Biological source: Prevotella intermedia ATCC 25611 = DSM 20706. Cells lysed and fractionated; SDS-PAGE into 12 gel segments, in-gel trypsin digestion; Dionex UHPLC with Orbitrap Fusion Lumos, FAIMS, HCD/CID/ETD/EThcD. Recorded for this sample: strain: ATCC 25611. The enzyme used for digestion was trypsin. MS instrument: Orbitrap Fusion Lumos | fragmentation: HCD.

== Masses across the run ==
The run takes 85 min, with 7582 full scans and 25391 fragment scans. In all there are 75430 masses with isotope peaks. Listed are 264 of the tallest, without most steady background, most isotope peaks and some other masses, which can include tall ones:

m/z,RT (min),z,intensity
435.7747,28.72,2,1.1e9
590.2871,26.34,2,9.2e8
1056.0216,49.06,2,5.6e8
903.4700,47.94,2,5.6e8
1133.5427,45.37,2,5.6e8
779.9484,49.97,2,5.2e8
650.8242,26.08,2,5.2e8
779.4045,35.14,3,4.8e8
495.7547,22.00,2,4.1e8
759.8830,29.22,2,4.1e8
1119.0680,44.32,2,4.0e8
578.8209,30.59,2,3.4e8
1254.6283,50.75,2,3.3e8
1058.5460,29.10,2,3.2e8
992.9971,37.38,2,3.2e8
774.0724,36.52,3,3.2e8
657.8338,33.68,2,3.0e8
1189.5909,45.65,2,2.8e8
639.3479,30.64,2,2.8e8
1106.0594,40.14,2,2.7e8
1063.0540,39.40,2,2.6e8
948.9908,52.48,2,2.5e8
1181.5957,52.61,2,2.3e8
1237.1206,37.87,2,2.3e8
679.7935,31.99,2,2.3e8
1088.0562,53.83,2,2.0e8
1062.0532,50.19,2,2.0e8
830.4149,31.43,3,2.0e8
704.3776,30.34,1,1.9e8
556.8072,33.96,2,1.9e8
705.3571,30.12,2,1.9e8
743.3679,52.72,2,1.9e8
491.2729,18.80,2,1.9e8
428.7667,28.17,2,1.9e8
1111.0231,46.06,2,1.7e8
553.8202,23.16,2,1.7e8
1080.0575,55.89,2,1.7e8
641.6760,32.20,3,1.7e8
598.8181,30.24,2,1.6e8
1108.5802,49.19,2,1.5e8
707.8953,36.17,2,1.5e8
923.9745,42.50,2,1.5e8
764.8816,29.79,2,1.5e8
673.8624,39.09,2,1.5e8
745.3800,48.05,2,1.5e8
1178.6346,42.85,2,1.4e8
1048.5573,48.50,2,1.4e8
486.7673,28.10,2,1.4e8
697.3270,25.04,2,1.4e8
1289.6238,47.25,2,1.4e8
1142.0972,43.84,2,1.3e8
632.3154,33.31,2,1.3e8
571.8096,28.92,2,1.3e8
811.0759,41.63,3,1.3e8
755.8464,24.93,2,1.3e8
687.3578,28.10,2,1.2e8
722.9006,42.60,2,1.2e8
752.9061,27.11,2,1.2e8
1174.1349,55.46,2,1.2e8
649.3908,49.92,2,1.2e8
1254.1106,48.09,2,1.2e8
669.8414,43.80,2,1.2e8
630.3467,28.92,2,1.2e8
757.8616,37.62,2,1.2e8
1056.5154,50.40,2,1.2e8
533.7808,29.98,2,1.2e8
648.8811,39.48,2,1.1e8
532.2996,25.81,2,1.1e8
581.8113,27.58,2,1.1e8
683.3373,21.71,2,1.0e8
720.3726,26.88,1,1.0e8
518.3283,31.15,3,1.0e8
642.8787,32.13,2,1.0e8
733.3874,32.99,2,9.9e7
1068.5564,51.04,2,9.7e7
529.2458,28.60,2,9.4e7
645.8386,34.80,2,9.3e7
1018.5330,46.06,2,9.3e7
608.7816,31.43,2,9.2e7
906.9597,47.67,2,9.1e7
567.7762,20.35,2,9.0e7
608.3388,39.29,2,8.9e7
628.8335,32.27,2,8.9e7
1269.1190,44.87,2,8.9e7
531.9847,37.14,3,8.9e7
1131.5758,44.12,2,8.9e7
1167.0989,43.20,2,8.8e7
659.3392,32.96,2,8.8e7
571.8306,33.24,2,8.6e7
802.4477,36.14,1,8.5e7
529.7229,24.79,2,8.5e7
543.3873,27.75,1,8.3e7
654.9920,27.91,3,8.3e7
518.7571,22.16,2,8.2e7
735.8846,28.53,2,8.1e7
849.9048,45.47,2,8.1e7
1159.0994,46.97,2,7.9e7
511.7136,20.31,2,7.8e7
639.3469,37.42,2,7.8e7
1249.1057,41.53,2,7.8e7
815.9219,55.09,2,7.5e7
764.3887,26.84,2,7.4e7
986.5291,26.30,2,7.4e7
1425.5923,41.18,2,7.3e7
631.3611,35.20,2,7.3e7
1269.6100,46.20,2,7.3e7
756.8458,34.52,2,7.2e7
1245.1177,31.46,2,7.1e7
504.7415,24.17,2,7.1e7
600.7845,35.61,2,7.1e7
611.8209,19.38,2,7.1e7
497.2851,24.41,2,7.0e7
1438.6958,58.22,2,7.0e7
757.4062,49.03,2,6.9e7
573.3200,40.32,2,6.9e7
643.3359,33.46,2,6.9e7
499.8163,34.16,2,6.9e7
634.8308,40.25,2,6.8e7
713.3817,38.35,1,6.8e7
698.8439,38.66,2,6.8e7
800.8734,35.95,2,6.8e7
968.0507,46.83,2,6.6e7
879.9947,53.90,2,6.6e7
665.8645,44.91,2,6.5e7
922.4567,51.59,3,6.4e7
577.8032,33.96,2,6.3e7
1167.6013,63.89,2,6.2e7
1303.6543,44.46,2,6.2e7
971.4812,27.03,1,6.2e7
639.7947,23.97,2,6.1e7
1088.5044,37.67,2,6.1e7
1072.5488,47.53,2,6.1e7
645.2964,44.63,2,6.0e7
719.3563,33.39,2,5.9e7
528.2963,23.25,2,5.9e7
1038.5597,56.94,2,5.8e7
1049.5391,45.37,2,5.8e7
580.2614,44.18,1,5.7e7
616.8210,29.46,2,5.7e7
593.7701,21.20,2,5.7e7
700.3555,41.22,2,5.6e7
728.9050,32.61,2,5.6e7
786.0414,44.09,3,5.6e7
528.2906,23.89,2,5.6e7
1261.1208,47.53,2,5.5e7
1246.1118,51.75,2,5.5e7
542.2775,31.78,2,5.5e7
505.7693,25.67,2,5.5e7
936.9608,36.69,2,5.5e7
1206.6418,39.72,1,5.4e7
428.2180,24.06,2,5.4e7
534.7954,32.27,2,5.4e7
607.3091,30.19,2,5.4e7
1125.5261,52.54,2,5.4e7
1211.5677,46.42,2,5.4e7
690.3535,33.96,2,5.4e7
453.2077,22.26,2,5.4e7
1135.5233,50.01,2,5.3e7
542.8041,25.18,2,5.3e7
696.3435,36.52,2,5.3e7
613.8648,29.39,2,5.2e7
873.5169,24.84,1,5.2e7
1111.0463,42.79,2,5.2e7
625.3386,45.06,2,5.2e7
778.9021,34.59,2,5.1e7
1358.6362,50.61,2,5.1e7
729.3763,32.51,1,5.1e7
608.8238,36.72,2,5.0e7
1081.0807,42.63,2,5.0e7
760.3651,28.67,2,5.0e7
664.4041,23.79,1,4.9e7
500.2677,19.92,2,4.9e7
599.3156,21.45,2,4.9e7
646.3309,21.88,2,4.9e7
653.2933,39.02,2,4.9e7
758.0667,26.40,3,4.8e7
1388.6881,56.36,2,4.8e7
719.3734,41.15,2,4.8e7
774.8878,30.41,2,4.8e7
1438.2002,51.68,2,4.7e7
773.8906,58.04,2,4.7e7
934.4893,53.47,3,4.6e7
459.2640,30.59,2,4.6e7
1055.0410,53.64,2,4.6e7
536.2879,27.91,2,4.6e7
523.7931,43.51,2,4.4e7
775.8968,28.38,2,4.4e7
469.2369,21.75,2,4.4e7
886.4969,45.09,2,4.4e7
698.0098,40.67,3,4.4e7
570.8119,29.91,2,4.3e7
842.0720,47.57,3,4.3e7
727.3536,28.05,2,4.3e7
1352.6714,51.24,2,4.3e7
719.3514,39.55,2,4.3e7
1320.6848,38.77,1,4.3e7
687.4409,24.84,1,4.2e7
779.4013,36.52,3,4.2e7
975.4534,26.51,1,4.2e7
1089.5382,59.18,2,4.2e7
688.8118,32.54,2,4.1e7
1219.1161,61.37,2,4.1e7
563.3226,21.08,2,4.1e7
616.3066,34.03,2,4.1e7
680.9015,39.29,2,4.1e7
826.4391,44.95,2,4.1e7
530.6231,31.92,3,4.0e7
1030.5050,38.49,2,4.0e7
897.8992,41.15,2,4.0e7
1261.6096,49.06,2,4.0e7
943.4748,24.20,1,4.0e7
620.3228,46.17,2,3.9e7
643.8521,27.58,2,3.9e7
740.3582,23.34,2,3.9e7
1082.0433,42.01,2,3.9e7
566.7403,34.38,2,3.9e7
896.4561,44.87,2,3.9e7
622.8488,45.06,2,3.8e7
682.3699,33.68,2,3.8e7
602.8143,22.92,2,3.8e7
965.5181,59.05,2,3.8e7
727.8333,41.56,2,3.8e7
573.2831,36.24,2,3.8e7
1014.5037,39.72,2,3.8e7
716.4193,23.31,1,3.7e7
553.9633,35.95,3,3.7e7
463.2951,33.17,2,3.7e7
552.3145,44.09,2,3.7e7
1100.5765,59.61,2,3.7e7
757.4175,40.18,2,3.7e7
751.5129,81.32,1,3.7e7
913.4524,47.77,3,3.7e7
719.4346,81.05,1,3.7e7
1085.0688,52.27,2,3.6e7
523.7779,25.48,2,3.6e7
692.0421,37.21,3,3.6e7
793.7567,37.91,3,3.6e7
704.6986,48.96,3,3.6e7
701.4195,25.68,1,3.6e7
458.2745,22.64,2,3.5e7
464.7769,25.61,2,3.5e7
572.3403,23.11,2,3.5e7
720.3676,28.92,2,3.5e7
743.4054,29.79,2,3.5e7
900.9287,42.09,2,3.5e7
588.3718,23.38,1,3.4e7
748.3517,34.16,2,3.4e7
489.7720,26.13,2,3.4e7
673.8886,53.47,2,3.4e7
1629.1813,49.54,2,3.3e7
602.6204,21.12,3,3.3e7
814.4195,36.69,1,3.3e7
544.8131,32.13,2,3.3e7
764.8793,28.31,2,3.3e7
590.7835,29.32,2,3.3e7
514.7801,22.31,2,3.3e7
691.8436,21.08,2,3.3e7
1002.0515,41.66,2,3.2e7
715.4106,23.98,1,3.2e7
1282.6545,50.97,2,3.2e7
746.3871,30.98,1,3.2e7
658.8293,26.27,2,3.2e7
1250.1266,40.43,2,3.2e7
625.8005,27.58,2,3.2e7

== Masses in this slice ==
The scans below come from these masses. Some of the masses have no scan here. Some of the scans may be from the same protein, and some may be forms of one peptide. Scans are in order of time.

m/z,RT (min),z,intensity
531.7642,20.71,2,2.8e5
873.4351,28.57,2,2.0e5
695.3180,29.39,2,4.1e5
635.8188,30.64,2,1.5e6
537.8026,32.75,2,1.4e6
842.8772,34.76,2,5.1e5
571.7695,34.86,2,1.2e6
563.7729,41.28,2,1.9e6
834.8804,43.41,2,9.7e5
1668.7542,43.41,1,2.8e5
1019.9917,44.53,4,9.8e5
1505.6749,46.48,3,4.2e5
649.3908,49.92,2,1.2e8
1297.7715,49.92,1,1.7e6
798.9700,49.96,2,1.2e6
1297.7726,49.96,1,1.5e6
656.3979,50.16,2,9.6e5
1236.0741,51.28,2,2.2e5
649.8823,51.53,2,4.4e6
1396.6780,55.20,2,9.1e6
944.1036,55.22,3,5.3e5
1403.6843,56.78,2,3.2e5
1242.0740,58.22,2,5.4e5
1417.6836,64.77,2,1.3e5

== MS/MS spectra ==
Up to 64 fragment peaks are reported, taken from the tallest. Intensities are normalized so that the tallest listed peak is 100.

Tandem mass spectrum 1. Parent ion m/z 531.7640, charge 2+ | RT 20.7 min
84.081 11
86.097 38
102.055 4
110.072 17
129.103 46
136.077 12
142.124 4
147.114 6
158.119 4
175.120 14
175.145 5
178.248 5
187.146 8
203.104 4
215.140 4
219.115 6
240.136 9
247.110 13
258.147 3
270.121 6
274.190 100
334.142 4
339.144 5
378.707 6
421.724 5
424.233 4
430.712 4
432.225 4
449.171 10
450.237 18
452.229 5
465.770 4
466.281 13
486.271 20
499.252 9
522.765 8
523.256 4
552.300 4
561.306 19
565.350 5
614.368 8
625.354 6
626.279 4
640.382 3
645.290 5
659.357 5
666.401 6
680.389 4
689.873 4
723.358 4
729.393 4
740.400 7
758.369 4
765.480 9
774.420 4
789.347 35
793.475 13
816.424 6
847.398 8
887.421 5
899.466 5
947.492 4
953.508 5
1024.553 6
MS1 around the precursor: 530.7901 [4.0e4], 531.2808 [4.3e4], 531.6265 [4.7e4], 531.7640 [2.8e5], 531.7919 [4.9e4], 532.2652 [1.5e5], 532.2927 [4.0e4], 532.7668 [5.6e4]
Assigned peaks: none
Proposed peptide: unidentified

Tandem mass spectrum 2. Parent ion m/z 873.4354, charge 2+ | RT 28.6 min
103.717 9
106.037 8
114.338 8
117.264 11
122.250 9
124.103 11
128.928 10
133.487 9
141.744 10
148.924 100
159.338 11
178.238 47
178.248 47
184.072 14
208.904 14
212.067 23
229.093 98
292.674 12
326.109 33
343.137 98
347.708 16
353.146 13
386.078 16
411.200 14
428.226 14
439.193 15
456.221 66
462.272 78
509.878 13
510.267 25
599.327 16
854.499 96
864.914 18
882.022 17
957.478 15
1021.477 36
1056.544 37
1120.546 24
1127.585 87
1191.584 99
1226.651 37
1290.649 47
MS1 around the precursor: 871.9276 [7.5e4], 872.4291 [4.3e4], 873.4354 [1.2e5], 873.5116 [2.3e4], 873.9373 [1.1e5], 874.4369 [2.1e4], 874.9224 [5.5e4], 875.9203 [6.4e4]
Assigned peaks:
1191.584: y11
229.093: b2
343.137: b3
1127.585: y11-64
462.272: y4
456.221: b4
1290.649: y12
1056.544: y10-64
1226.651: y12-64
1021.477: y9
326.109: b3-17
1120.546: y10
212.067: b2-17
599.327: y5
439.193: b4-17
957.478: y9-64
428.226: a4
Proposed peptide: NNNLVAVM(ox)SSTHPFAK, high
Source protein: LysR family transcriptional regulator (CTI16_11930, A0A2A6EQB7)

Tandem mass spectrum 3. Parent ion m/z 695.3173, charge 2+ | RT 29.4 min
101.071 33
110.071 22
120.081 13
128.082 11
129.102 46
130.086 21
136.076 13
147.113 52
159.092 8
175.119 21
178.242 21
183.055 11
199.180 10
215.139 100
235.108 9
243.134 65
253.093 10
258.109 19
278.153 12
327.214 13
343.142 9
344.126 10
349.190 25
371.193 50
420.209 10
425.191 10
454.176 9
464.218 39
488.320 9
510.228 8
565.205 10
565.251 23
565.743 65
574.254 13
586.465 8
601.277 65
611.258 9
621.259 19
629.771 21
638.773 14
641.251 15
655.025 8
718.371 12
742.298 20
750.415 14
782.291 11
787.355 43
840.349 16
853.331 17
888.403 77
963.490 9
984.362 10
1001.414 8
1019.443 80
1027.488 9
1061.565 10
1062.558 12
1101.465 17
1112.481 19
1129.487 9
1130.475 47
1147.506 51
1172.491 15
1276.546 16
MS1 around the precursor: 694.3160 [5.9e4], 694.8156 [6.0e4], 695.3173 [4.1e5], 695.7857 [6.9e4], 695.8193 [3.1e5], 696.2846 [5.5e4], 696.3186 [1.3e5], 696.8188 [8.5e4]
Assigned peaks:
215.139: a2
1019.443: y8
888.403: y7
243.134: b2
565.743: y9-17^2+
601.277: y5
147.113: y1
1147.506: y9
371.193: b3
1130.475: y9-17
129.102: y1-18
787.355: y6
464.218: y4
101.071: Q immonium
349.190: y3
565.251: y9-18^2+
110.071: H immonium
629.771: y10-18^2+
130.086: y1-17
1112.481: b9
258.109: internal EQ
1276.546: y10
638.773: y10^2+
574.254: y9^2+
278.153: y2
425.191: internal TWH
253.093: internal HD
1129.487: y9-18
159.092: W immonium
510.228: y8^2+
Proposed peptide: LEQMTWHDAMK, high
Source protein: Aspartate--tRNA ligase (aspS, A0A2D3NFK7)

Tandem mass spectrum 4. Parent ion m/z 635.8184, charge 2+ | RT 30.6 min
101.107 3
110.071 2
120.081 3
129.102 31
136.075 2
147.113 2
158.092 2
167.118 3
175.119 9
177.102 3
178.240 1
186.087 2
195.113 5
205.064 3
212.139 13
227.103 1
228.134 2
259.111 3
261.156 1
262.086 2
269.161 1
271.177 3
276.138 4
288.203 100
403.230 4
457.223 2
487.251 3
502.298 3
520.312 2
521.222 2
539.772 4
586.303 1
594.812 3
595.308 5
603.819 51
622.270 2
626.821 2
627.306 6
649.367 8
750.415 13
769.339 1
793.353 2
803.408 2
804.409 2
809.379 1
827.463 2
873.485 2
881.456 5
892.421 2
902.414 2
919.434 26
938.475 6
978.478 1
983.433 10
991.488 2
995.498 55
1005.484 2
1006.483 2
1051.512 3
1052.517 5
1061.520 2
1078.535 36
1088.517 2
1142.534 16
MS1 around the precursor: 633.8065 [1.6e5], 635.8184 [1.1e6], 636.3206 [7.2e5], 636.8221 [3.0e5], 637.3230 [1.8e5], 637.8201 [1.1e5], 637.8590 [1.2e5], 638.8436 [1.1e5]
Assigned peaks:
288.203: y2
995.498: y9
603.819: prec-64^2+
1078.535: y10-64
919.434: b9-64
1142.534: y10
212.139: b2-64
750.415: y6
983.433: b9
175.119: y1
649.367: y5
938.475: y8
627.306: prec-17^2+
881.456: y7
403.230: y3
276.138: b2
101.107: a1
271.177: y2-17
502.298: y4
120.081: F immonium
205.064: internal M(ox)G
259.111: b2-17
262.086: internal M(ox)GG
804.409: b8-64
521.222: b5
457.223: b5-64
158.092: y1-17
622.270: b6
269.161: b3-64
769.339: b7
978.478: y9-17
Proposed peptide: KM(ox)GGMTFVDLR, high
Source protein: Aspartate--tRNA ligase (aspS, A0A2D3NFK7)

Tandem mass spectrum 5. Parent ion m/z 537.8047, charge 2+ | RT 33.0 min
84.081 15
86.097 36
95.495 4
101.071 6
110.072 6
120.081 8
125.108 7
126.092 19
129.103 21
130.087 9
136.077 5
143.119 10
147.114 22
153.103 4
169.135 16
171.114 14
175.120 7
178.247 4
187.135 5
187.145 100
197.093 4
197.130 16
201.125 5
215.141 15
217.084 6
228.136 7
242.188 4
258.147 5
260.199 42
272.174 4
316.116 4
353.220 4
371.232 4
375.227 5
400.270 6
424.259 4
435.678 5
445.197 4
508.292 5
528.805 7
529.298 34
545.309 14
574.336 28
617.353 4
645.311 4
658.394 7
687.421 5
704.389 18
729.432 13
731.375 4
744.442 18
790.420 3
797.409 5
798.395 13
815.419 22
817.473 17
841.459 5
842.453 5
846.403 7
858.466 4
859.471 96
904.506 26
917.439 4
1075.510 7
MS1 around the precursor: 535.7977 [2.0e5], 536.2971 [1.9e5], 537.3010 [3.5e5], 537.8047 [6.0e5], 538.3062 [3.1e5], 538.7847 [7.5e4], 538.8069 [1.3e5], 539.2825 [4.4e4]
Assigned peaks:
260.199: y2
86.097: L/I immonium
529.298: prec-17^2+
904.506: y8
147.114: y1
815.419: b7
129.103: y1-18
704.389: y6
817.473: y7
84.081: K-17 immonium
171.114: b1
798.395: b7-17
143.119: a1
130.087: y1-17
528.805: prec-18^2+
258.147: b2
375.227: y3
797.409: b7-18
371.232: b3
617.353: y5
445.197: internal SLED
242.188: y2-18
353.220: b3-18
Proposed peptide: (ac)-KSISLEDLK, fairly high
Source protein: LysR family transcriptional regulator (CTI16_11930, A0A2A6EQB7)

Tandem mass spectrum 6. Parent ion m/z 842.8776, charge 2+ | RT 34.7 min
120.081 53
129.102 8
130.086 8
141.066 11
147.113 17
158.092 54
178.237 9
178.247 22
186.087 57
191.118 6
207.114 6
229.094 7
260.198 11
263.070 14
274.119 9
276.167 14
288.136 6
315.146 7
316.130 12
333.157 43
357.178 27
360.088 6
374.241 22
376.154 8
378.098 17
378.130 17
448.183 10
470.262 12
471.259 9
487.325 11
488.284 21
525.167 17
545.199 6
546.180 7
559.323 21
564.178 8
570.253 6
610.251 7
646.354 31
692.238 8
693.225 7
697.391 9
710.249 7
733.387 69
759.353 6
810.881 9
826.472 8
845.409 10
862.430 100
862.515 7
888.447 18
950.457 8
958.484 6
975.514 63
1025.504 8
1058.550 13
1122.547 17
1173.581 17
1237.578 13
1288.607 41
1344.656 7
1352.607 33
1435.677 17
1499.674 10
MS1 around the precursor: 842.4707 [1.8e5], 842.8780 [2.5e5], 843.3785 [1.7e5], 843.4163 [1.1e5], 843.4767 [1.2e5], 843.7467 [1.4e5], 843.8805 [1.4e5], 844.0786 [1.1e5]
Assigned peaks:
862.430: y8
733.387: y7
975.514: y9
186.087: b2
158.092: a2
120.081: F immonium
333.157: b3
1288.607: y12-64
1352.607: y12
646.354: y6
374.241: y3
559.323: y5
488.284: y4
1122.547: y10
525.167: internal FDDM(ox)
1435.677: y13-64
1173.581: y11-64
378.130: internal FDD
378.098: internal DDM(ox)
147.113: y1
263.070: internal DM(ox)
1058.550: y10-64
1237.578: y11
316.130: b3-17
260.198: y2
845.409: y8-17
1499.674: y13
448.183: b4
471.259: y4-17
810.881: prec-64^2+
692.238: b6-18
129.102: y1-18
130.086: y1-17
376.154: internal DM(ox)I
315.146: b3-18
710.249: b6
546.180: b5-17
229.094: internal NN
693.225: b6-17
545.199: b5-18
958.484: y9-17
Proposed peptide: NAFDDM(ox)IESSANNIK, high
Source protein: LysR family transcriptional regulator (CTI16_11930, A0A2A6EQB7)

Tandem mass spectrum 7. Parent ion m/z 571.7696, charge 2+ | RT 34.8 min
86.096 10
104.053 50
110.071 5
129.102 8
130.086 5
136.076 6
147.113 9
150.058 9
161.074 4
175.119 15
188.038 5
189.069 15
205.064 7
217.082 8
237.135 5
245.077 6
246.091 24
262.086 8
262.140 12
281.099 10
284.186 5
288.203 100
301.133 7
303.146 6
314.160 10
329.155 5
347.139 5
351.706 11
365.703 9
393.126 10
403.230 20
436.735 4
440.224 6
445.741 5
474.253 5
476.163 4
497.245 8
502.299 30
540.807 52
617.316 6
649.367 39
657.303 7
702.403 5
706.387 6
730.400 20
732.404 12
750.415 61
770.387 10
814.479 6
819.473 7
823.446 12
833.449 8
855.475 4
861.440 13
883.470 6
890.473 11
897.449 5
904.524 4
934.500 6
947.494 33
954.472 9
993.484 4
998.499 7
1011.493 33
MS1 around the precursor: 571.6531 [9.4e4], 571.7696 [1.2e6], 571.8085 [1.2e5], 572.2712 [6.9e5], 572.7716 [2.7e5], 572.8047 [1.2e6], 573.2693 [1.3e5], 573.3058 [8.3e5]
Relative to scan 4, the neutral mass is about 128.10 Da lighter. Recurring here: that scan's y1, y2, y3, y4, y5 and y6. Shifted by that mass: scan 4's b5 to 393.126 (b4 here).
Assigned peaks:
288.203: y2
750.415: y6
104.053: M immonium
649.367: y5
1011.493: y9
947.494: y9-64
502.299: y4
246.091: b3
403.230: y3
189.069: b2
175.119: y1
732.404: y6-18
890.473: y8-64
86.096: L/I immonium
393.126: b4
954.472: y8
262.086: internal GGM(ox)
833.449: y7-64
497.245: y9-18^2+
205.064: internal GM(ox)
440.224: y7-18^2+
897.449: y7
993.484: y9-18
161.074: a2
476.163: b5-18
Proposed peptide: MGGM(ox)TFVDLR, high
Source protein: Aspartate--tRNA ligase (aspS, A0A2D3NFK7)

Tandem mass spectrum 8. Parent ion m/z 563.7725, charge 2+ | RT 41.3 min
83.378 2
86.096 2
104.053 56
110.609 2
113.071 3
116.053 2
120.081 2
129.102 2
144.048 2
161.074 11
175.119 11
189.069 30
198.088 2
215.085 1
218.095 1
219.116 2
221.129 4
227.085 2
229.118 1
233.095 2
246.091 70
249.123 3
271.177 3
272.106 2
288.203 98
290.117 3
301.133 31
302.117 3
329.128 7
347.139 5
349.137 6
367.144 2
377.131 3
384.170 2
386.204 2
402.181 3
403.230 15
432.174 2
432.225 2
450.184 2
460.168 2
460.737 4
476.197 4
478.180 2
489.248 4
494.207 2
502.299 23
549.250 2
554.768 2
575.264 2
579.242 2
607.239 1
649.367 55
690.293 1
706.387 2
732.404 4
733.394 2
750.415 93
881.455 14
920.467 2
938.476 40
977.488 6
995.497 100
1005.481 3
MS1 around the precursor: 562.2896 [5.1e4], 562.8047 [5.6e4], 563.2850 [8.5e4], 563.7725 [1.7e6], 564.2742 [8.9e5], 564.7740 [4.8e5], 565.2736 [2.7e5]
Relative to scan 7, this peptide measures about 15.99 Da lighter. Shared peaks include that scan's b2, b3, y1, y2, y3, y4, y5 and y6. Shifted by that mass: that scan's b4 to 377.131, y7 to 881.455, y8 to 938.476, y9 to 995.497.
Assigned peaks:
995.497: y9
288.203: y2
750.415: y6
246.091: b3
104.053: M immonium
649.367: y5
938.476: y8
189.069: b2
502.299: y4
403.230: y3
881.455: y7
161.074: a2
175.119: y1
977.488: y9-18
349.137: a4
347.139: internal GGMT
460.737: y8-18^2+
489.248: y9-18^2+
221.129: internal TF-28
732.404: y6-18
249.123: internal TF
271.177: y2-17
377.131: b4
290.117: internal GMT
460.168: b5-18
920.467: y8-18
272.106: internal GMT-18
233.095: internal MT
386.204: y3-17
86.096: L/I immonium
478.180: b5
432.225: y7-18^2+
450.184: a5
554.768: prec-18^2+
120.081: F immonium
733.394: y6-17
218.095: a3
607.239: b6-18
215.085: internal MT-18
229.118: internal DL
Proposed peptide: MGGMTFVDLR, high
Source protein: Aspartate--tRNA ligase (aspS, A0A2D3NFK7)

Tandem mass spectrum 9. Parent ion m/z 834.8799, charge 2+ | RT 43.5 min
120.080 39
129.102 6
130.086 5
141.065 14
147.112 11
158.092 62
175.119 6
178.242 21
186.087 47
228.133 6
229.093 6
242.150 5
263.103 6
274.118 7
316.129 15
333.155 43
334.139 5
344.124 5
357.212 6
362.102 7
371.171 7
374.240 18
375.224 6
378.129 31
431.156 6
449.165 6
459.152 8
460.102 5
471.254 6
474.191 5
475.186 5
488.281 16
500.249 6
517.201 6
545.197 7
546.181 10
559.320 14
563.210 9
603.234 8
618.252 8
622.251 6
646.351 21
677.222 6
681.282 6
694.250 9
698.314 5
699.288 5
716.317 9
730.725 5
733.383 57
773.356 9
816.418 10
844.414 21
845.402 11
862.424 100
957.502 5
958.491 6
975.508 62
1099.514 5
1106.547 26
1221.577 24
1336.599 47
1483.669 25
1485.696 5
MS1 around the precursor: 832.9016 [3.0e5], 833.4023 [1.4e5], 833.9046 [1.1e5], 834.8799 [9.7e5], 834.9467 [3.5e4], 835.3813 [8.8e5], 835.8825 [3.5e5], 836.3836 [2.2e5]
Against scan 6, the neutral mass is about 16.00 Da lighter. The peaks in common include that scan's y1, y3, y4, y5, y6, y7, y8 and y9. Moved by the same mass: scan 6's b6 to 694.250, y10 to 1106.547, y11 to 1221.577, y12 to 1336.599, y13 to 1483.669.
Assigned peaks:
862.424: y8
158.092: a2
975.508: y9
733.383: y7
1336.599: y12
186.087: b2
333.155: b3
120.080: F immonium
378.129: internal FDD
1106.547: y10
1483.669: y13
1221.577: y11
844.414: y8-18
646.351: y6
374.240: y3
488.281: y4
316.129: b3-17
559.320: y5
845.402: y8-17
147.112: y1
546.181: b5-17
694.250: b6
563.210: b5
545.197: b5-18
362.102: internal DDM
449.165: internal AFDD
228.133: internal NI
229.093: internal NN
263.103: internal FD
471.254: y4-17
958.491: y9-17
357.212: y3-17
677.222: b6-17
129.102: y1-18
431.156: b4-17
475.186: internal DDMI
334.139: internal AFD
130.086: y1-17
957.502: y9-18
Proposed peptide: NAFDDMIESSANNIK, high
Source protein: LysR family transcriptional regulator (CTI16_11930, A0A2A6EQB7)

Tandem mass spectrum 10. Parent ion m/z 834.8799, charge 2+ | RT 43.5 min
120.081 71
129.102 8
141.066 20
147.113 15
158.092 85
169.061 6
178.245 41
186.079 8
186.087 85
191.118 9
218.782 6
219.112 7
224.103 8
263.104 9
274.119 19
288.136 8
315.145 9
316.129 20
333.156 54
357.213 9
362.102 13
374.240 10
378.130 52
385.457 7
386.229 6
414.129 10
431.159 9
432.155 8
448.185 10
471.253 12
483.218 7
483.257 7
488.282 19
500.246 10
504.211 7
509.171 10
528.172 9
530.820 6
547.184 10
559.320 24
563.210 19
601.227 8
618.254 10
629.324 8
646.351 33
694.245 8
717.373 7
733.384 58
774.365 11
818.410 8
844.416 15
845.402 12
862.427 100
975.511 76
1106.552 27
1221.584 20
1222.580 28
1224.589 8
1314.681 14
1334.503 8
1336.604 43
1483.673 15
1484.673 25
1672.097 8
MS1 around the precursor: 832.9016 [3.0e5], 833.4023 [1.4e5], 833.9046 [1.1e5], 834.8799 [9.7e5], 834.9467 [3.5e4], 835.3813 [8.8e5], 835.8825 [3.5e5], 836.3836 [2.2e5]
The same precursor as scan 9 and at about the same time. Shared peaks include that scan's y6, y7, y8, y9, y10, y11, y12 and y13.
Assigned peaks:
862.427: y8
158.092: a2
186.087: b2
975.511: y9
120.081: F immonium
733.384: y7
333.156: b3
378.130: internal FDD
1336.604: y12
646.351: y6
1222.580: y11 iso1
1106.552: y10
1484.673: y13 iso1
559.320: y5
1221.584: y11
316.129: b3-17
563.210: b5
488.282: y4
147.113: y1
844.416: y8-18
1483.673: y13
362.102: internal DDM
471.253: y4-17
845.402: y8-17
509.171: internal FDDM
374.240: y3
448.185: b4
431.159: b4-17
357.213: y3-17
191.118: internal AF-28
315.145: b3-18
263.104: internal FD
629.324: y6-17
694.245: b6
129.102: y1-18
219.112: internal AF
169.061: b2-17
Proposed peptide: NAFDDMIESSANNIK, high
Source protein: LysR family transcriptional regulator (CTI16_11930, A0A2A6EQB7)

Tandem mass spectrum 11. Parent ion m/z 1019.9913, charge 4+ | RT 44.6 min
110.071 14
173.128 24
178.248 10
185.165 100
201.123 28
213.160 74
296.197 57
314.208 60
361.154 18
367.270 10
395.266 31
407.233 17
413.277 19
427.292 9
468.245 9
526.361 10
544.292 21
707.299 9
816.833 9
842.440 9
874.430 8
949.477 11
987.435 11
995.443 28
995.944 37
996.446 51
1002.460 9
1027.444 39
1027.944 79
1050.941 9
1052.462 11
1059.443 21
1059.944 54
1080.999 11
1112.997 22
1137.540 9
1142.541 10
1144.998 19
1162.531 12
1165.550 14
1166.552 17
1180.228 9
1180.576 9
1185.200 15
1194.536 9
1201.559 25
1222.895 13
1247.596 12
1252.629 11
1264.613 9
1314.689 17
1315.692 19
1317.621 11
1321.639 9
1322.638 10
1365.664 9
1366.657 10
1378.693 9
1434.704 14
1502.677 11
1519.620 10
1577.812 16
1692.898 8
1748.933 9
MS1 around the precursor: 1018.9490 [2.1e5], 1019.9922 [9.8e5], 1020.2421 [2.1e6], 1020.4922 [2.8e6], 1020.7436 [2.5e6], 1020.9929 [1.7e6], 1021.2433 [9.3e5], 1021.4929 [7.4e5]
Assigned peaks:
185.165: a2
1027.944: y17-64^2+ iso1
213.160: b2
314.208: b3
296.197: b3-18
1027.444: y17-64^2+
395.266: b4-18
1059.443: y17^2+
544.292: y4
413.277: b4
407.233: y3
1577.812: b15
110.071: H immonium
526.361: b5
874.430: y7
Proposed peptide: LVTVLAEATIHNEEGLVGIPLEMHNDDM(diox)EGC(cam)IHM(ox)LK, very low / LVTVLAEATIHNEEGLVGIPLEM(diox)HNDDMEGC(cam)IHM(ox)LK, very low
These differ only in where the modification sits.
Source protein: LysR family transcriptional regulator (CTI16_11930, A0A2A6EQB7), if the peptide is right

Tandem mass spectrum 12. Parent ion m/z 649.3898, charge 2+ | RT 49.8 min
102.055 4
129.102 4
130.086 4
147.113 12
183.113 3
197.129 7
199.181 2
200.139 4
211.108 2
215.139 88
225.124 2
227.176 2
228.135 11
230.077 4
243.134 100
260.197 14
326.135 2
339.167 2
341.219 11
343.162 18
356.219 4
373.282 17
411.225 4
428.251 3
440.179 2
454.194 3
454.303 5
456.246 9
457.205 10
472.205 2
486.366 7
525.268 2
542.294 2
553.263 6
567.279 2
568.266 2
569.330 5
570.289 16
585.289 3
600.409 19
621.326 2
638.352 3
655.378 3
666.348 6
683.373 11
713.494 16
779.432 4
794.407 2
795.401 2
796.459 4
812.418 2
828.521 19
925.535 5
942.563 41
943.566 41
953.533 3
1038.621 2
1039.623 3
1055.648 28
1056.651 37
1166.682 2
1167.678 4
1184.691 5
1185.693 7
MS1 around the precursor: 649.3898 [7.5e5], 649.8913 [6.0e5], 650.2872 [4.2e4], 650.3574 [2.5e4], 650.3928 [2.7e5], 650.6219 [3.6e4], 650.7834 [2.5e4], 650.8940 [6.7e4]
Assigned peaks:
243.134: b2
215.139: a2
943.566: y8 iso1
942.563: y8
1056.651: y9 iso1
1055.648: y9
600.409: y5
828.521: y7
343.162: internal IND
373.282: y3
713.494: y6
260.197: y2
147.113: y1
228.135: internal IN
341.219: internal INI
457.205: internal NDIN
456.246: internal INDI
486.366: y4
1185.693: y10 iso1
1184.691: y10
454.303: internal INIL
925.535: y8-17
102.055: E immonium
230.077: internal ND
129.102: y1-18
130.086: y1-17
200.139: internal IN-28
356.219: b3
585.289: b5
1039.623: y9-17 iso1
1038.621: y9-17
472.205: internal EIND
812.418: b7
225.124: b2-18
227.176: internal IL
794.407: b7-18
567.279: b5-18
568.266: b5-17
199.181: internal IL-28
1166.682: y10-18
Proposed peptide: LEINDINILLK, high
Source protein: LysR family transcriptional regulator (CTI16_11930, A0A2A6EQB7)

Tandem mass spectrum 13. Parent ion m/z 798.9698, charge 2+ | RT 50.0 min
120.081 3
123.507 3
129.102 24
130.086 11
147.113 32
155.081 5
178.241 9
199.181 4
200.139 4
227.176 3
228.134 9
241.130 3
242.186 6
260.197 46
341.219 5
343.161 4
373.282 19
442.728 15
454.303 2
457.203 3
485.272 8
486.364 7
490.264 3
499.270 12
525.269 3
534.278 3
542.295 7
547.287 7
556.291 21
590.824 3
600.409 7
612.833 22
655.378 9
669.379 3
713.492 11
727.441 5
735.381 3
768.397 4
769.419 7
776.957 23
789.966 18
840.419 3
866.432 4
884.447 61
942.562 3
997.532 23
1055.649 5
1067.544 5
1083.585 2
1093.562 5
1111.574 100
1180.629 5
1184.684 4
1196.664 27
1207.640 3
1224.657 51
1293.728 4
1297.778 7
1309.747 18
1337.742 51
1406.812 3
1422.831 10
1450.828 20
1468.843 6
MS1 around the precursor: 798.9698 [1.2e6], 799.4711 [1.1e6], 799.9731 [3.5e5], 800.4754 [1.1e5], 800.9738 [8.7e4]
Assigned peaks:
1111.574: b9
884.447: b7
1224.657: b10
1337.742: b11
260.197: y2
147.113: y1
1196.664: a10
129.102: y1-18
997.532: b8
612.833: b10^2+
556.291: b9^2+
1450.828: b12
373.282: y3
1309.747: a11
789.966: prec-18^2+
442.728: b7^2+
499.270: b8^2+
713.492: y6
130.086: y1-17
1422.831: a12
228.134: internal IN
655.378: b5
769.419: b6
542.295: b4
547.287: b9-18^2+
486.364: y4
1297.778: y11
600.409: y5
242.186: y2-18
727.441: y12^2+
1055.649: y9
1093.562: b9-18
341.219: internal INI
200.139: internal IN-28
343.161: internal IND
1184.684: y10
866.432: b7-18
199.181: internal IL-28
490.264: b8-18^2+
942.562: y8
227.176: internal IL
457.203: internal NDIN
669.379: b11^2+
525.269: b4-17
1207.640: b10-17
1083.585: a9
454.303: internal INIL
Proposed peptide: (ac)-TRLEINDINILLK, low
Source protein: LysR family transcriptional regulator (CTI16_11930, A0A2A6EQB7), if the peptide is right

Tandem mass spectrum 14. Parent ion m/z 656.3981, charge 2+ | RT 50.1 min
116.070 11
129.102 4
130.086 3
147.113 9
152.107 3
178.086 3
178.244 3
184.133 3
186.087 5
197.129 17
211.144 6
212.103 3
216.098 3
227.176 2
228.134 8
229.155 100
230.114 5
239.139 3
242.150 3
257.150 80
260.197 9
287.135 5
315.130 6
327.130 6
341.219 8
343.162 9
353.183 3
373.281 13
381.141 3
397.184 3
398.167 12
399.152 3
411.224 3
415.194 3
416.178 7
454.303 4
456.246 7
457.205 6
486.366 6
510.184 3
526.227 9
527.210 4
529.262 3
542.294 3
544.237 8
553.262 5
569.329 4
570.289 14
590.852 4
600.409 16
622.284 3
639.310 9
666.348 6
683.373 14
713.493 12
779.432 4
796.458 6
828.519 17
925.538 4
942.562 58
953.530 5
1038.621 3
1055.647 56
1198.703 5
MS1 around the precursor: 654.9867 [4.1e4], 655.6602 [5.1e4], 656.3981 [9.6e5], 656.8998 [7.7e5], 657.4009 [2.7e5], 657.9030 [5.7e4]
Compared with scan 12, this peptide measures about 14.02 Da heavier. Shared peaks include that scan's y2, y3, y4, y5, y6, y7, y8 and y9. Moved by the same mass: scan 12's b2 to 257.150, y10 to 1198.703.
Assigned peaks:
229.155: a2
257.150: b2
942.562: y8
1055.647: y9
828.519: y7
600.409: y5
373.281: y3
713.493: y6
343.162: internal IND
147.113: y1
260.197: y2
228.134: internal IN
341.219: internal INI
456.246: internal INDI
457.205: internal NDIN
486.366: y4
1198.703: y10
454.303: internal INIL
925.538: y8-17
129.102: y1-18
590.852: y10-18^2+
1038.621: y9-17
239.139: b2-18
130.086: y1-17
227.176: internal IL
Proposed peptide: LE(me)INDINILLK, fairly high
Source protein: LysR family transcriptional regulator (CTI16_11930, A0A2A6EQB7)

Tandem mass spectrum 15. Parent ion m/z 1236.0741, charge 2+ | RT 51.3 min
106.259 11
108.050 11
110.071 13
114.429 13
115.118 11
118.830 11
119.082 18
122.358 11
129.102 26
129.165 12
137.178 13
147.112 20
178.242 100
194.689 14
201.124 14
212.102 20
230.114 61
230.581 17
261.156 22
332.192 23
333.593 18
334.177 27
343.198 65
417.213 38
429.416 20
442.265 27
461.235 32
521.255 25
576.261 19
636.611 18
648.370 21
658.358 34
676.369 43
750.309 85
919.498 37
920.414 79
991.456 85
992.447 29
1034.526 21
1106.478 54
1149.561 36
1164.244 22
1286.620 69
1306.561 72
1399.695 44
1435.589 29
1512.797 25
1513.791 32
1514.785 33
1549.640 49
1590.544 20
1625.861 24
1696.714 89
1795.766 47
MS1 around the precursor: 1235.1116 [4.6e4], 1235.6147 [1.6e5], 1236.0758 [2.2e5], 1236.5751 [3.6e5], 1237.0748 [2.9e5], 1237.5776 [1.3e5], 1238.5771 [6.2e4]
Assigned peaks:
1696.714: y15
750.309: y6
991.456: y9
920.414: y8
1306.561: y12
343.198: internal ITQ
230.114: internal TQ
1106.478: y10
1549.640: y14
1795.766: y16
676.369: b6
417.213: b4-18
658.358: b6-18
461.235: y4
1435.589: y13
442.265: internal TQLV
334.177: b3
129.102: y1-18
332.192: y3
261.156: y2
648.370: a6
147.112: y1
212.102: internal TQ-18
576.261: y5
Proposed peptide: YGITQLVFNEAEDAGLC(pam)DEANK, fairly high
Source protein: Aspartate--tRNA ligase (aspS, A0A2D3NFK7)

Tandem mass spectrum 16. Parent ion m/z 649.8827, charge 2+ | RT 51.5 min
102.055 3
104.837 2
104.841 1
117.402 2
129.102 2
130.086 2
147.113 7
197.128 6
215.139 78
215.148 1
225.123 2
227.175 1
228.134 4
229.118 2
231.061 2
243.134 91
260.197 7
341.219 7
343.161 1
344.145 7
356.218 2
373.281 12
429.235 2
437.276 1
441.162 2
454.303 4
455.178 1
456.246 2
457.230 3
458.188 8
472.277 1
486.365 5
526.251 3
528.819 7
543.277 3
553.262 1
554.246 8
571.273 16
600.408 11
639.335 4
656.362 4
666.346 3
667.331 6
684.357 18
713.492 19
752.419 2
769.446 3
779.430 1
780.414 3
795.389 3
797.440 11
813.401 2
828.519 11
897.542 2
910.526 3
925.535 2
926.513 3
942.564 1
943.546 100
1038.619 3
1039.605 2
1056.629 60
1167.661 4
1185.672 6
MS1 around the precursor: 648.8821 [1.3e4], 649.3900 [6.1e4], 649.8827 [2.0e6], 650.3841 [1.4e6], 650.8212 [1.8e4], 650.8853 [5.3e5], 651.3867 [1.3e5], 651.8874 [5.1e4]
Compared with scan 12, this peptide measures about 0.99 Da heavier. The peaks in common include that scan's b3, y1, y2, y3, y4, y5, y6 and y7. Moved by the same mass: scan 12's b7 to 813.401, y8 to 943.546, y9 to 1056.629, y10 to 1185.672.
Assigned peaks:
943.546: y8
243.134: b2
215.139: a2
1056.629: y9
713.492: y6
373.281: y3
600.408: y5
828.519: y7
458.188: internal N(deam)DIN
528.819: y9^2+
344.145: internal IN(deam)D
341.219: internal INI
147.113: y1
260.197: y2
1185.672: y10
486.365: y4
1167.661: y10-18
454.303: internal INIL
228.134: internal IN
102.055: E immonium
926.513: y8-17
1038.619: y9-18
795.389: b7-18
457.230: internal IN(deam)DI
129.102: y1-18
356.218: b3
925.535: y8-18
130.086: y1-17
231.061: internal N(deam)D
456.246: internal DINI
229.118: internal IN(deam)
1039.605: y9-17
225.123: b2-18
813.401: b7
472.277: y8^2+
343.161: internal DIN
227.175: internal IL
Proposed peptide: LEIN(deam)DINILLK, high
Source protein: LysR family transcriptional regulator (CTI16_11930, A0A2A6EQB7)

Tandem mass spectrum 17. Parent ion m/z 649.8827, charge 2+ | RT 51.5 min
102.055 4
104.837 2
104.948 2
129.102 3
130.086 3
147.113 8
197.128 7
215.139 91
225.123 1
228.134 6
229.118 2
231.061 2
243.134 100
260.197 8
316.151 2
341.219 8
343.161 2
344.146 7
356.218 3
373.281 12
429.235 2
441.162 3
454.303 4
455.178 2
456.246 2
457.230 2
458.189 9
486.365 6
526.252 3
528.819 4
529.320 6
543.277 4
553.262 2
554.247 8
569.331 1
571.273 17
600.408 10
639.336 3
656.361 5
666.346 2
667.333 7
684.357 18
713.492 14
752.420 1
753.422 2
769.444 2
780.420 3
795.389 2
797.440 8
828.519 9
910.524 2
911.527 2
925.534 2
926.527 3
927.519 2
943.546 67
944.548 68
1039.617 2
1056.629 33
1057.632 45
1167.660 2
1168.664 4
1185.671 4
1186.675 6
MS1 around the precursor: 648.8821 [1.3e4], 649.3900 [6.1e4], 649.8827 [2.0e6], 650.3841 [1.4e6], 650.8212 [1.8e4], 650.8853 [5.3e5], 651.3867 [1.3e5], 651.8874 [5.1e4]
Same precursor as scan 16 and at about the same time. The peaks in common include that scan's y4, y5, y6, y7, y8, y9, y9^2+ and y10.
Assigned peaks:
243.134: b2
215.139: a2
944.548: y8 iso1
943.546: y8
1056.629: y9
713.492: y6
373.281: y3
600.408: y5
458.189: internal N(deam)DIN
828.519: y7
341.219: internal INI
260.197: y2
147.113: y1
344.146: internal IN(deam)D
486.365: y4
228.134: internal IN
528.819: y9^2+
1185.671: y10
102.055: E immonium
454.303: internal INIL
129.102: y1-18
926.527: y8-17
356.218: b3
130.086: y1-17
231.061: internal N(deam)D
795.389: b7-18
229.118: internal IN(deam)
457.230: internal IN(deam)DI
456.246: internal DINI
1167.660: y10-18
343.161: internal DIN
925.534: y8-18
225.123: b2-18
Proposed peptide: LEIN(deam)DINILLK, high
Source protein: LysR family transcriptional regulator (CTI16_11930, A0A2A6EQB7)

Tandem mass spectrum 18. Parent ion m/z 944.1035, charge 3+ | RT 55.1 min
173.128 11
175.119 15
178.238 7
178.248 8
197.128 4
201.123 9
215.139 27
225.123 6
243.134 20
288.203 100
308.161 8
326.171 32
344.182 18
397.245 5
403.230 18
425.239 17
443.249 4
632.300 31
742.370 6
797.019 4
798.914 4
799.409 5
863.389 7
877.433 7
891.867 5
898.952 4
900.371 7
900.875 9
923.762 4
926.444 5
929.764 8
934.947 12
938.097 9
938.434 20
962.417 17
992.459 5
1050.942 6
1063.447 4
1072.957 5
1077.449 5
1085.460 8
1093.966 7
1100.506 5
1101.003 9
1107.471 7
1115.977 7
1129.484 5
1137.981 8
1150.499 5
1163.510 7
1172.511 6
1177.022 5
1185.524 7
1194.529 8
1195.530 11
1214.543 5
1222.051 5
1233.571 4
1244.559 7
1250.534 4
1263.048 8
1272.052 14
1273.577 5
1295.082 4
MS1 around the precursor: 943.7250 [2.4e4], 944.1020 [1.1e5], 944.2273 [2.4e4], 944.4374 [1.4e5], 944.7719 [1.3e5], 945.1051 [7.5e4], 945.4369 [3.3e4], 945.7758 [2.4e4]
Assigned peaks:
288.203: y2
326.171: b3-18
632.300: y6
215.139: a2
938.434: prec-17^3+
243.134: b2
403.230: y3
344.182: b3
425.239: b4-18
962.417: y9
175.119: y1
173.128: internal TV-28
938.097: prec-18^3+
201.123: internal TV
900.875: y16^2+ iso1
1085.460: y20-18^2+
1194.529: y22^2+
1137.981: y21^2+
1185.524: y22-18^2+
863.389: y24^3+
900.371: y16^2+
225.123: b2-18
1077.449: y10
891.867: y16-17^2+
1129.484: y21-17^2+
443.249: b4
Proposed peptide: ELTVLSSSLTPPFTIEDNTDGGDDLR plus a calcium ion in place of two protons (+37.947 Da), site not determined, low
Source protein: Aspartate--tRNA ligase (aspS, A0A2D3NFK7), if the peptide is right

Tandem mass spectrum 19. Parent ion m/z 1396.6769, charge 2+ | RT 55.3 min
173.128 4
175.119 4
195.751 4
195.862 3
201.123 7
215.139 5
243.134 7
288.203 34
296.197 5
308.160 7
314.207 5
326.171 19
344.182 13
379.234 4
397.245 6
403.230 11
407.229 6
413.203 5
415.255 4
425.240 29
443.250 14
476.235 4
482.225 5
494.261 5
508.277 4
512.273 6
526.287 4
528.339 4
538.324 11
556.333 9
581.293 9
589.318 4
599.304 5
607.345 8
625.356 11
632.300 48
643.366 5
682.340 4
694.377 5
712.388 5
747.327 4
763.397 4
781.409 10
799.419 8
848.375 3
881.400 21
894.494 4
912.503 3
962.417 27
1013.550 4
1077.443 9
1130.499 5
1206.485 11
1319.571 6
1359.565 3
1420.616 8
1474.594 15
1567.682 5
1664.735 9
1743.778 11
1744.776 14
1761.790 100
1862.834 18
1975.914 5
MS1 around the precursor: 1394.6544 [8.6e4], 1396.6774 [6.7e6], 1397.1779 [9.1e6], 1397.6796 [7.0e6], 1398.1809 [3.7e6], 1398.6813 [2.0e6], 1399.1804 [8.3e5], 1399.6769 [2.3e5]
Assigned peaks:
1761.790: y16
632.300: y6
288.203: y2
425.240: b4-18
962.417: y9
881.400: y16^2+
326.171: b3-18
1862.834: y17
1744.776: y16-17
443.250: b4
344.182: b3
625.356: b6-18
1206.485: y11
403.230: y3
538.324: b5-18
1743.778: y16-18
1077.443: y10
1664.735: y15
556.333: b5
1420.616: y13
799.419: b8-18
201.123: internal TV
243.134: b2
1319.571: y12
1567.682: y14
643.366: b6
712.388: b7-18
215.139: a2
296.197: internal LTV-18
1975.914: y18
314.207: internal LTV
1013.550: b10-18
528.339: a5
415.255: a4
173.128: internal TV-28
747.327: y7
175.119: y1
912.503: b9-18
848.375: y8
Proposed peptide: ELTVLSSSLTPPFTIEDNTDGGDDLR, high
Source protein: Aspartate--tRNA ligase (aspS, A0A2D3NFK7)

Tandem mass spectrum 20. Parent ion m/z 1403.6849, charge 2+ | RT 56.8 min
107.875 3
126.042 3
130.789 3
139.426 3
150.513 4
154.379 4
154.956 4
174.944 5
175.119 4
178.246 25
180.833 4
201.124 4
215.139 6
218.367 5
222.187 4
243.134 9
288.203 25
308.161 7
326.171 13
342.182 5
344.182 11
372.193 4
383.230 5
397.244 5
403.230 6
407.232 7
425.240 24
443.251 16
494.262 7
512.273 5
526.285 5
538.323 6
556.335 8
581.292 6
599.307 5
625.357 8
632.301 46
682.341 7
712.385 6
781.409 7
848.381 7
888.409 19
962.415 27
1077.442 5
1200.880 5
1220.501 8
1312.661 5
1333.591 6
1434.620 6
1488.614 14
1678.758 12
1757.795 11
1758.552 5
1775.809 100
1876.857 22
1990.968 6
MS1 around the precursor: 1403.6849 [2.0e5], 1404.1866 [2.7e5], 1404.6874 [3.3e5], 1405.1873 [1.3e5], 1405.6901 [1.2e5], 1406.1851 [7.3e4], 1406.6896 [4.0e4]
Relative to scan 19, the neutral mass is about 14.02 Da heavier. Recurring here: scan 19's b5, y1, y2, y3, y6, y8, y9 and y10. Shifted by that mass, divided by the ion's charge: that scan's y11 to 1220.501, y12 to 1333.591, y15 to 1678.758, y16 to 1775.809, y16^2+ to 888.409.
Assigned peaks:
1775.809: y16
632.301: y6
962.415: y9
288.203: y2
425.240: b4-18
1876.857: y17
888.409: y16^2+
443.251: b4
326.171: b3-18
1678.758: y15
1757.795: y16-18
344.182: b3
243.134: b2
556.335: b5
1220.501: y11
625.357: b6-18
848.381: y8
403.230: y3
215.139: a2
1333.591: y12
712.385: b7-18
538.323: b5-18
1077.442: y10
342.182: internal PPF
201.124: internal TV
175.119: y1
Proposed peptide: ELTVLSSSLTPPFTIE(me)DNTDGGDDLR, fairly high
Source protein: Aspartate--tRNA ligase (aspS, A0A2D3NFK7)

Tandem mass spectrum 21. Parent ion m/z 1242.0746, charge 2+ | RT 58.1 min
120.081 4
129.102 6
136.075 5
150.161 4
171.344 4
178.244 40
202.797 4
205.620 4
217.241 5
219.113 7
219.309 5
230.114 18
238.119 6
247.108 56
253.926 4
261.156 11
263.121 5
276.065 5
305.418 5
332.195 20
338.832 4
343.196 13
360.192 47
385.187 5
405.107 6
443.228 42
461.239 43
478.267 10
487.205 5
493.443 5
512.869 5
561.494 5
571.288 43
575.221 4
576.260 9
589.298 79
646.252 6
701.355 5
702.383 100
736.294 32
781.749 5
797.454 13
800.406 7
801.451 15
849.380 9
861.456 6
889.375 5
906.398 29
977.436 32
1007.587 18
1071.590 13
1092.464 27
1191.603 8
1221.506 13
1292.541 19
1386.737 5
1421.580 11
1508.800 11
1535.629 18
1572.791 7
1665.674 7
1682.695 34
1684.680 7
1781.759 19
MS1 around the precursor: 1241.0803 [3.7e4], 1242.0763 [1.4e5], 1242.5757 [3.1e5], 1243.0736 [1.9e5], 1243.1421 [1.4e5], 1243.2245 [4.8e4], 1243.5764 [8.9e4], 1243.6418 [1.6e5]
Relative to scan 15, the neutral mass is about 12.00 Da heavier. Shared peaks include that scan's y2, y3 and y5.
Assigned peaks:
702.383: b6
589.298: b5
247.108: b2
360.192: b3
571.288: b5-18
461.239: b4
443.228: b4-18
1682.695: y15
736.294: y6
977.436: y9
906.398: y8
1092.464: y10
332.195: y3
1292.541: y12
1781.759: y16
1535.629: y14
230.114: internal TQ
801.451: b7
343.196: internal ITQ
1221.506: y11
1421.580: y13
261.156: y2
849.380: y7
576.260: y5
1191.603: b10
1665.674: y15-17
219.113: a2
405.107: internal C(cam)DE
129.102: y1-18
276.065: internal C(cam)D
889.375: y8-17
136.075: Y immonium
120.081: F immonium
Proposed peptide: (+26)-YGITQLVFNEAEDAGLC(cam)DEANK, fairly high
Source protein: Aspartate--tRNA ligase (aspS, A0A2D3NFK7)

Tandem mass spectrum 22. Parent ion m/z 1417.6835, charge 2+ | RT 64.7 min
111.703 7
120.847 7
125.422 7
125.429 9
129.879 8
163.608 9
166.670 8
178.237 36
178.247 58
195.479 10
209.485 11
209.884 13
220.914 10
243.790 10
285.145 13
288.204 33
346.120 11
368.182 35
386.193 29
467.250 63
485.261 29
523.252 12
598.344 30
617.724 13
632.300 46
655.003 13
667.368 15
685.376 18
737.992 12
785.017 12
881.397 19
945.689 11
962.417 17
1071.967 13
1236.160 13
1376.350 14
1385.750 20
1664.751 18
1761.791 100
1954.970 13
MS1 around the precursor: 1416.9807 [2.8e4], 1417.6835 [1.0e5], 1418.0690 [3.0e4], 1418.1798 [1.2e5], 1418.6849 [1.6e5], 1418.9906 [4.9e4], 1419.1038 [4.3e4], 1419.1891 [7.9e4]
Assigned peaks:
1761.791: y16
467.250: b4-18
632.300: y6
368.182: b3-18
288.204: y2
598.344: b5
386.193: b3
485.261: b4
881.397: y16^2+
685.376: b6
1664.751: y15
962.417: y9
667.368: b6-18
285.145: b2
Proposed peptide: (ac)-ELTVLSSSLTPPFTIEDNTDGGDDLR, low
Source protein: Aspartate--tRNA ligase (aspS, A0A2D3NFK7), if the peptide is right

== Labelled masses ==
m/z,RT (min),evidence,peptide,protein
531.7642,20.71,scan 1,unassigned,-
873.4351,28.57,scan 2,NNNLVAVM(ox)SSTHPFAK,LysR family transcriptional regulator (A0A2A6EQB7)
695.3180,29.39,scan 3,LEQMTWHDAMK,aspS
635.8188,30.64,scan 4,KM(ox)GGMTFVDLR,aspS
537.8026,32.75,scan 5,(ac)-KSISLEDLK,LysR family transcriptional regulator (A0A2A6EQB7)
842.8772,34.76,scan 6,NAFDDM(ox)IESSANNIK,LysR family transcriptional regulator (A0A2A6EQB7)
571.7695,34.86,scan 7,MGGM(ox)TFVDLR,aspS
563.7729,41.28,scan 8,MGGMTFVDLR,aspS
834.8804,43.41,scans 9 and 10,NAFDDMIESSANNIK,LysR family transcriptional regulator (A0A2A6EQB7)
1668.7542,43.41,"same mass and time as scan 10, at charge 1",NAFDDMIESSANNIK,LysR family transcriptional regulator (A0A2A6EQB7)
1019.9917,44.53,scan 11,LVTVLAEATIHNEEGLVGIPLEMHNDDM(diox)EGC(cam)IHM(ox)LK (only a guess),"LysR family transcriptional regulator (A0A2A6EQB7), if the peptide is right"
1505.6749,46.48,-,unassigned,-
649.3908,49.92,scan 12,LEINDINILLK,LysR family transcriptional regulator (A0A2A6EQB7)
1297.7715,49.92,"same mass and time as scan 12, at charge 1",LEINDINILLK,LysR family transcriptional regulator (A0A2A6EQB7)
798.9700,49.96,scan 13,(ac)-TRLEINDINILLK (only a guess),"LysR family transcriptional regulator (A0A2A6EQB7), if the peptide is right"
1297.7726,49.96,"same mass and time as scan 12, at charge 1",LEINDINILLK,LysR family transcriptional regulator (A0A2A6EQB7)
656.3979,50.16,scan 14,LE(me)INDINILLK,LysR family transcriptional regulator (A0A2A6EQB7)
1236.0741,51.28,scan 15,YGITQLVFNEAEDAGLC(pam)DEANK,aspS
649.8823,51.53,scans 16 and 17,LEIN(deam)DINILLK,LysR family transcriptional regulator (A0A2A6EQB7)
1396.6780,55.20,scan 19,ELTVLSSSLTPPFTIEDNTDGGDDLR,aspS
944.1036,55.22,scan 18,"ELTVLSSSLTPPFTIEDNTDGGDDLR and a calcium ion in place of two protons (+37.947 Da), position not fixed by the fragments (only a guess)","aspS, if the peptide is right"
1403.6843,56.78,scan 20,ELTVLSSSLTPPFTIE(me)DNTDGGDDLR,aspS
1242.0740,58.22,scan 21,(+26)-YGITQLVFNEAEDAGLC(cam)DEANK,aspS
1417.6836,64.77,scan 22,(ac)-ELTVLSSSLTPPFTIEDNTDGGDDLR (only a guess),"aspS, if the peptide is right"

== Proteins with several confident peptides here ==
- Scans 2, 5, 6, 9, 10, 12, 14, 16 and 17: 4 peptides of LysR family transcriptional regulator (CTI16_11930, A0A2A6EQB7). These scans cover residues 162-177, 179-187, 202-216 and 219-229 of its 302 residues. Scans 11 and 13 may belong here too.
- Scans 3, 4, 7, 8, 15, 19, 20 and 21: 5 peptides of Aspartate--tRNA ligase (aspS, A0A2D3NFK7). These scans cover residues 30-40, 43-64, 98-123 and 270-280 of its 586 residues. Scans 18 and 22 may belong here too.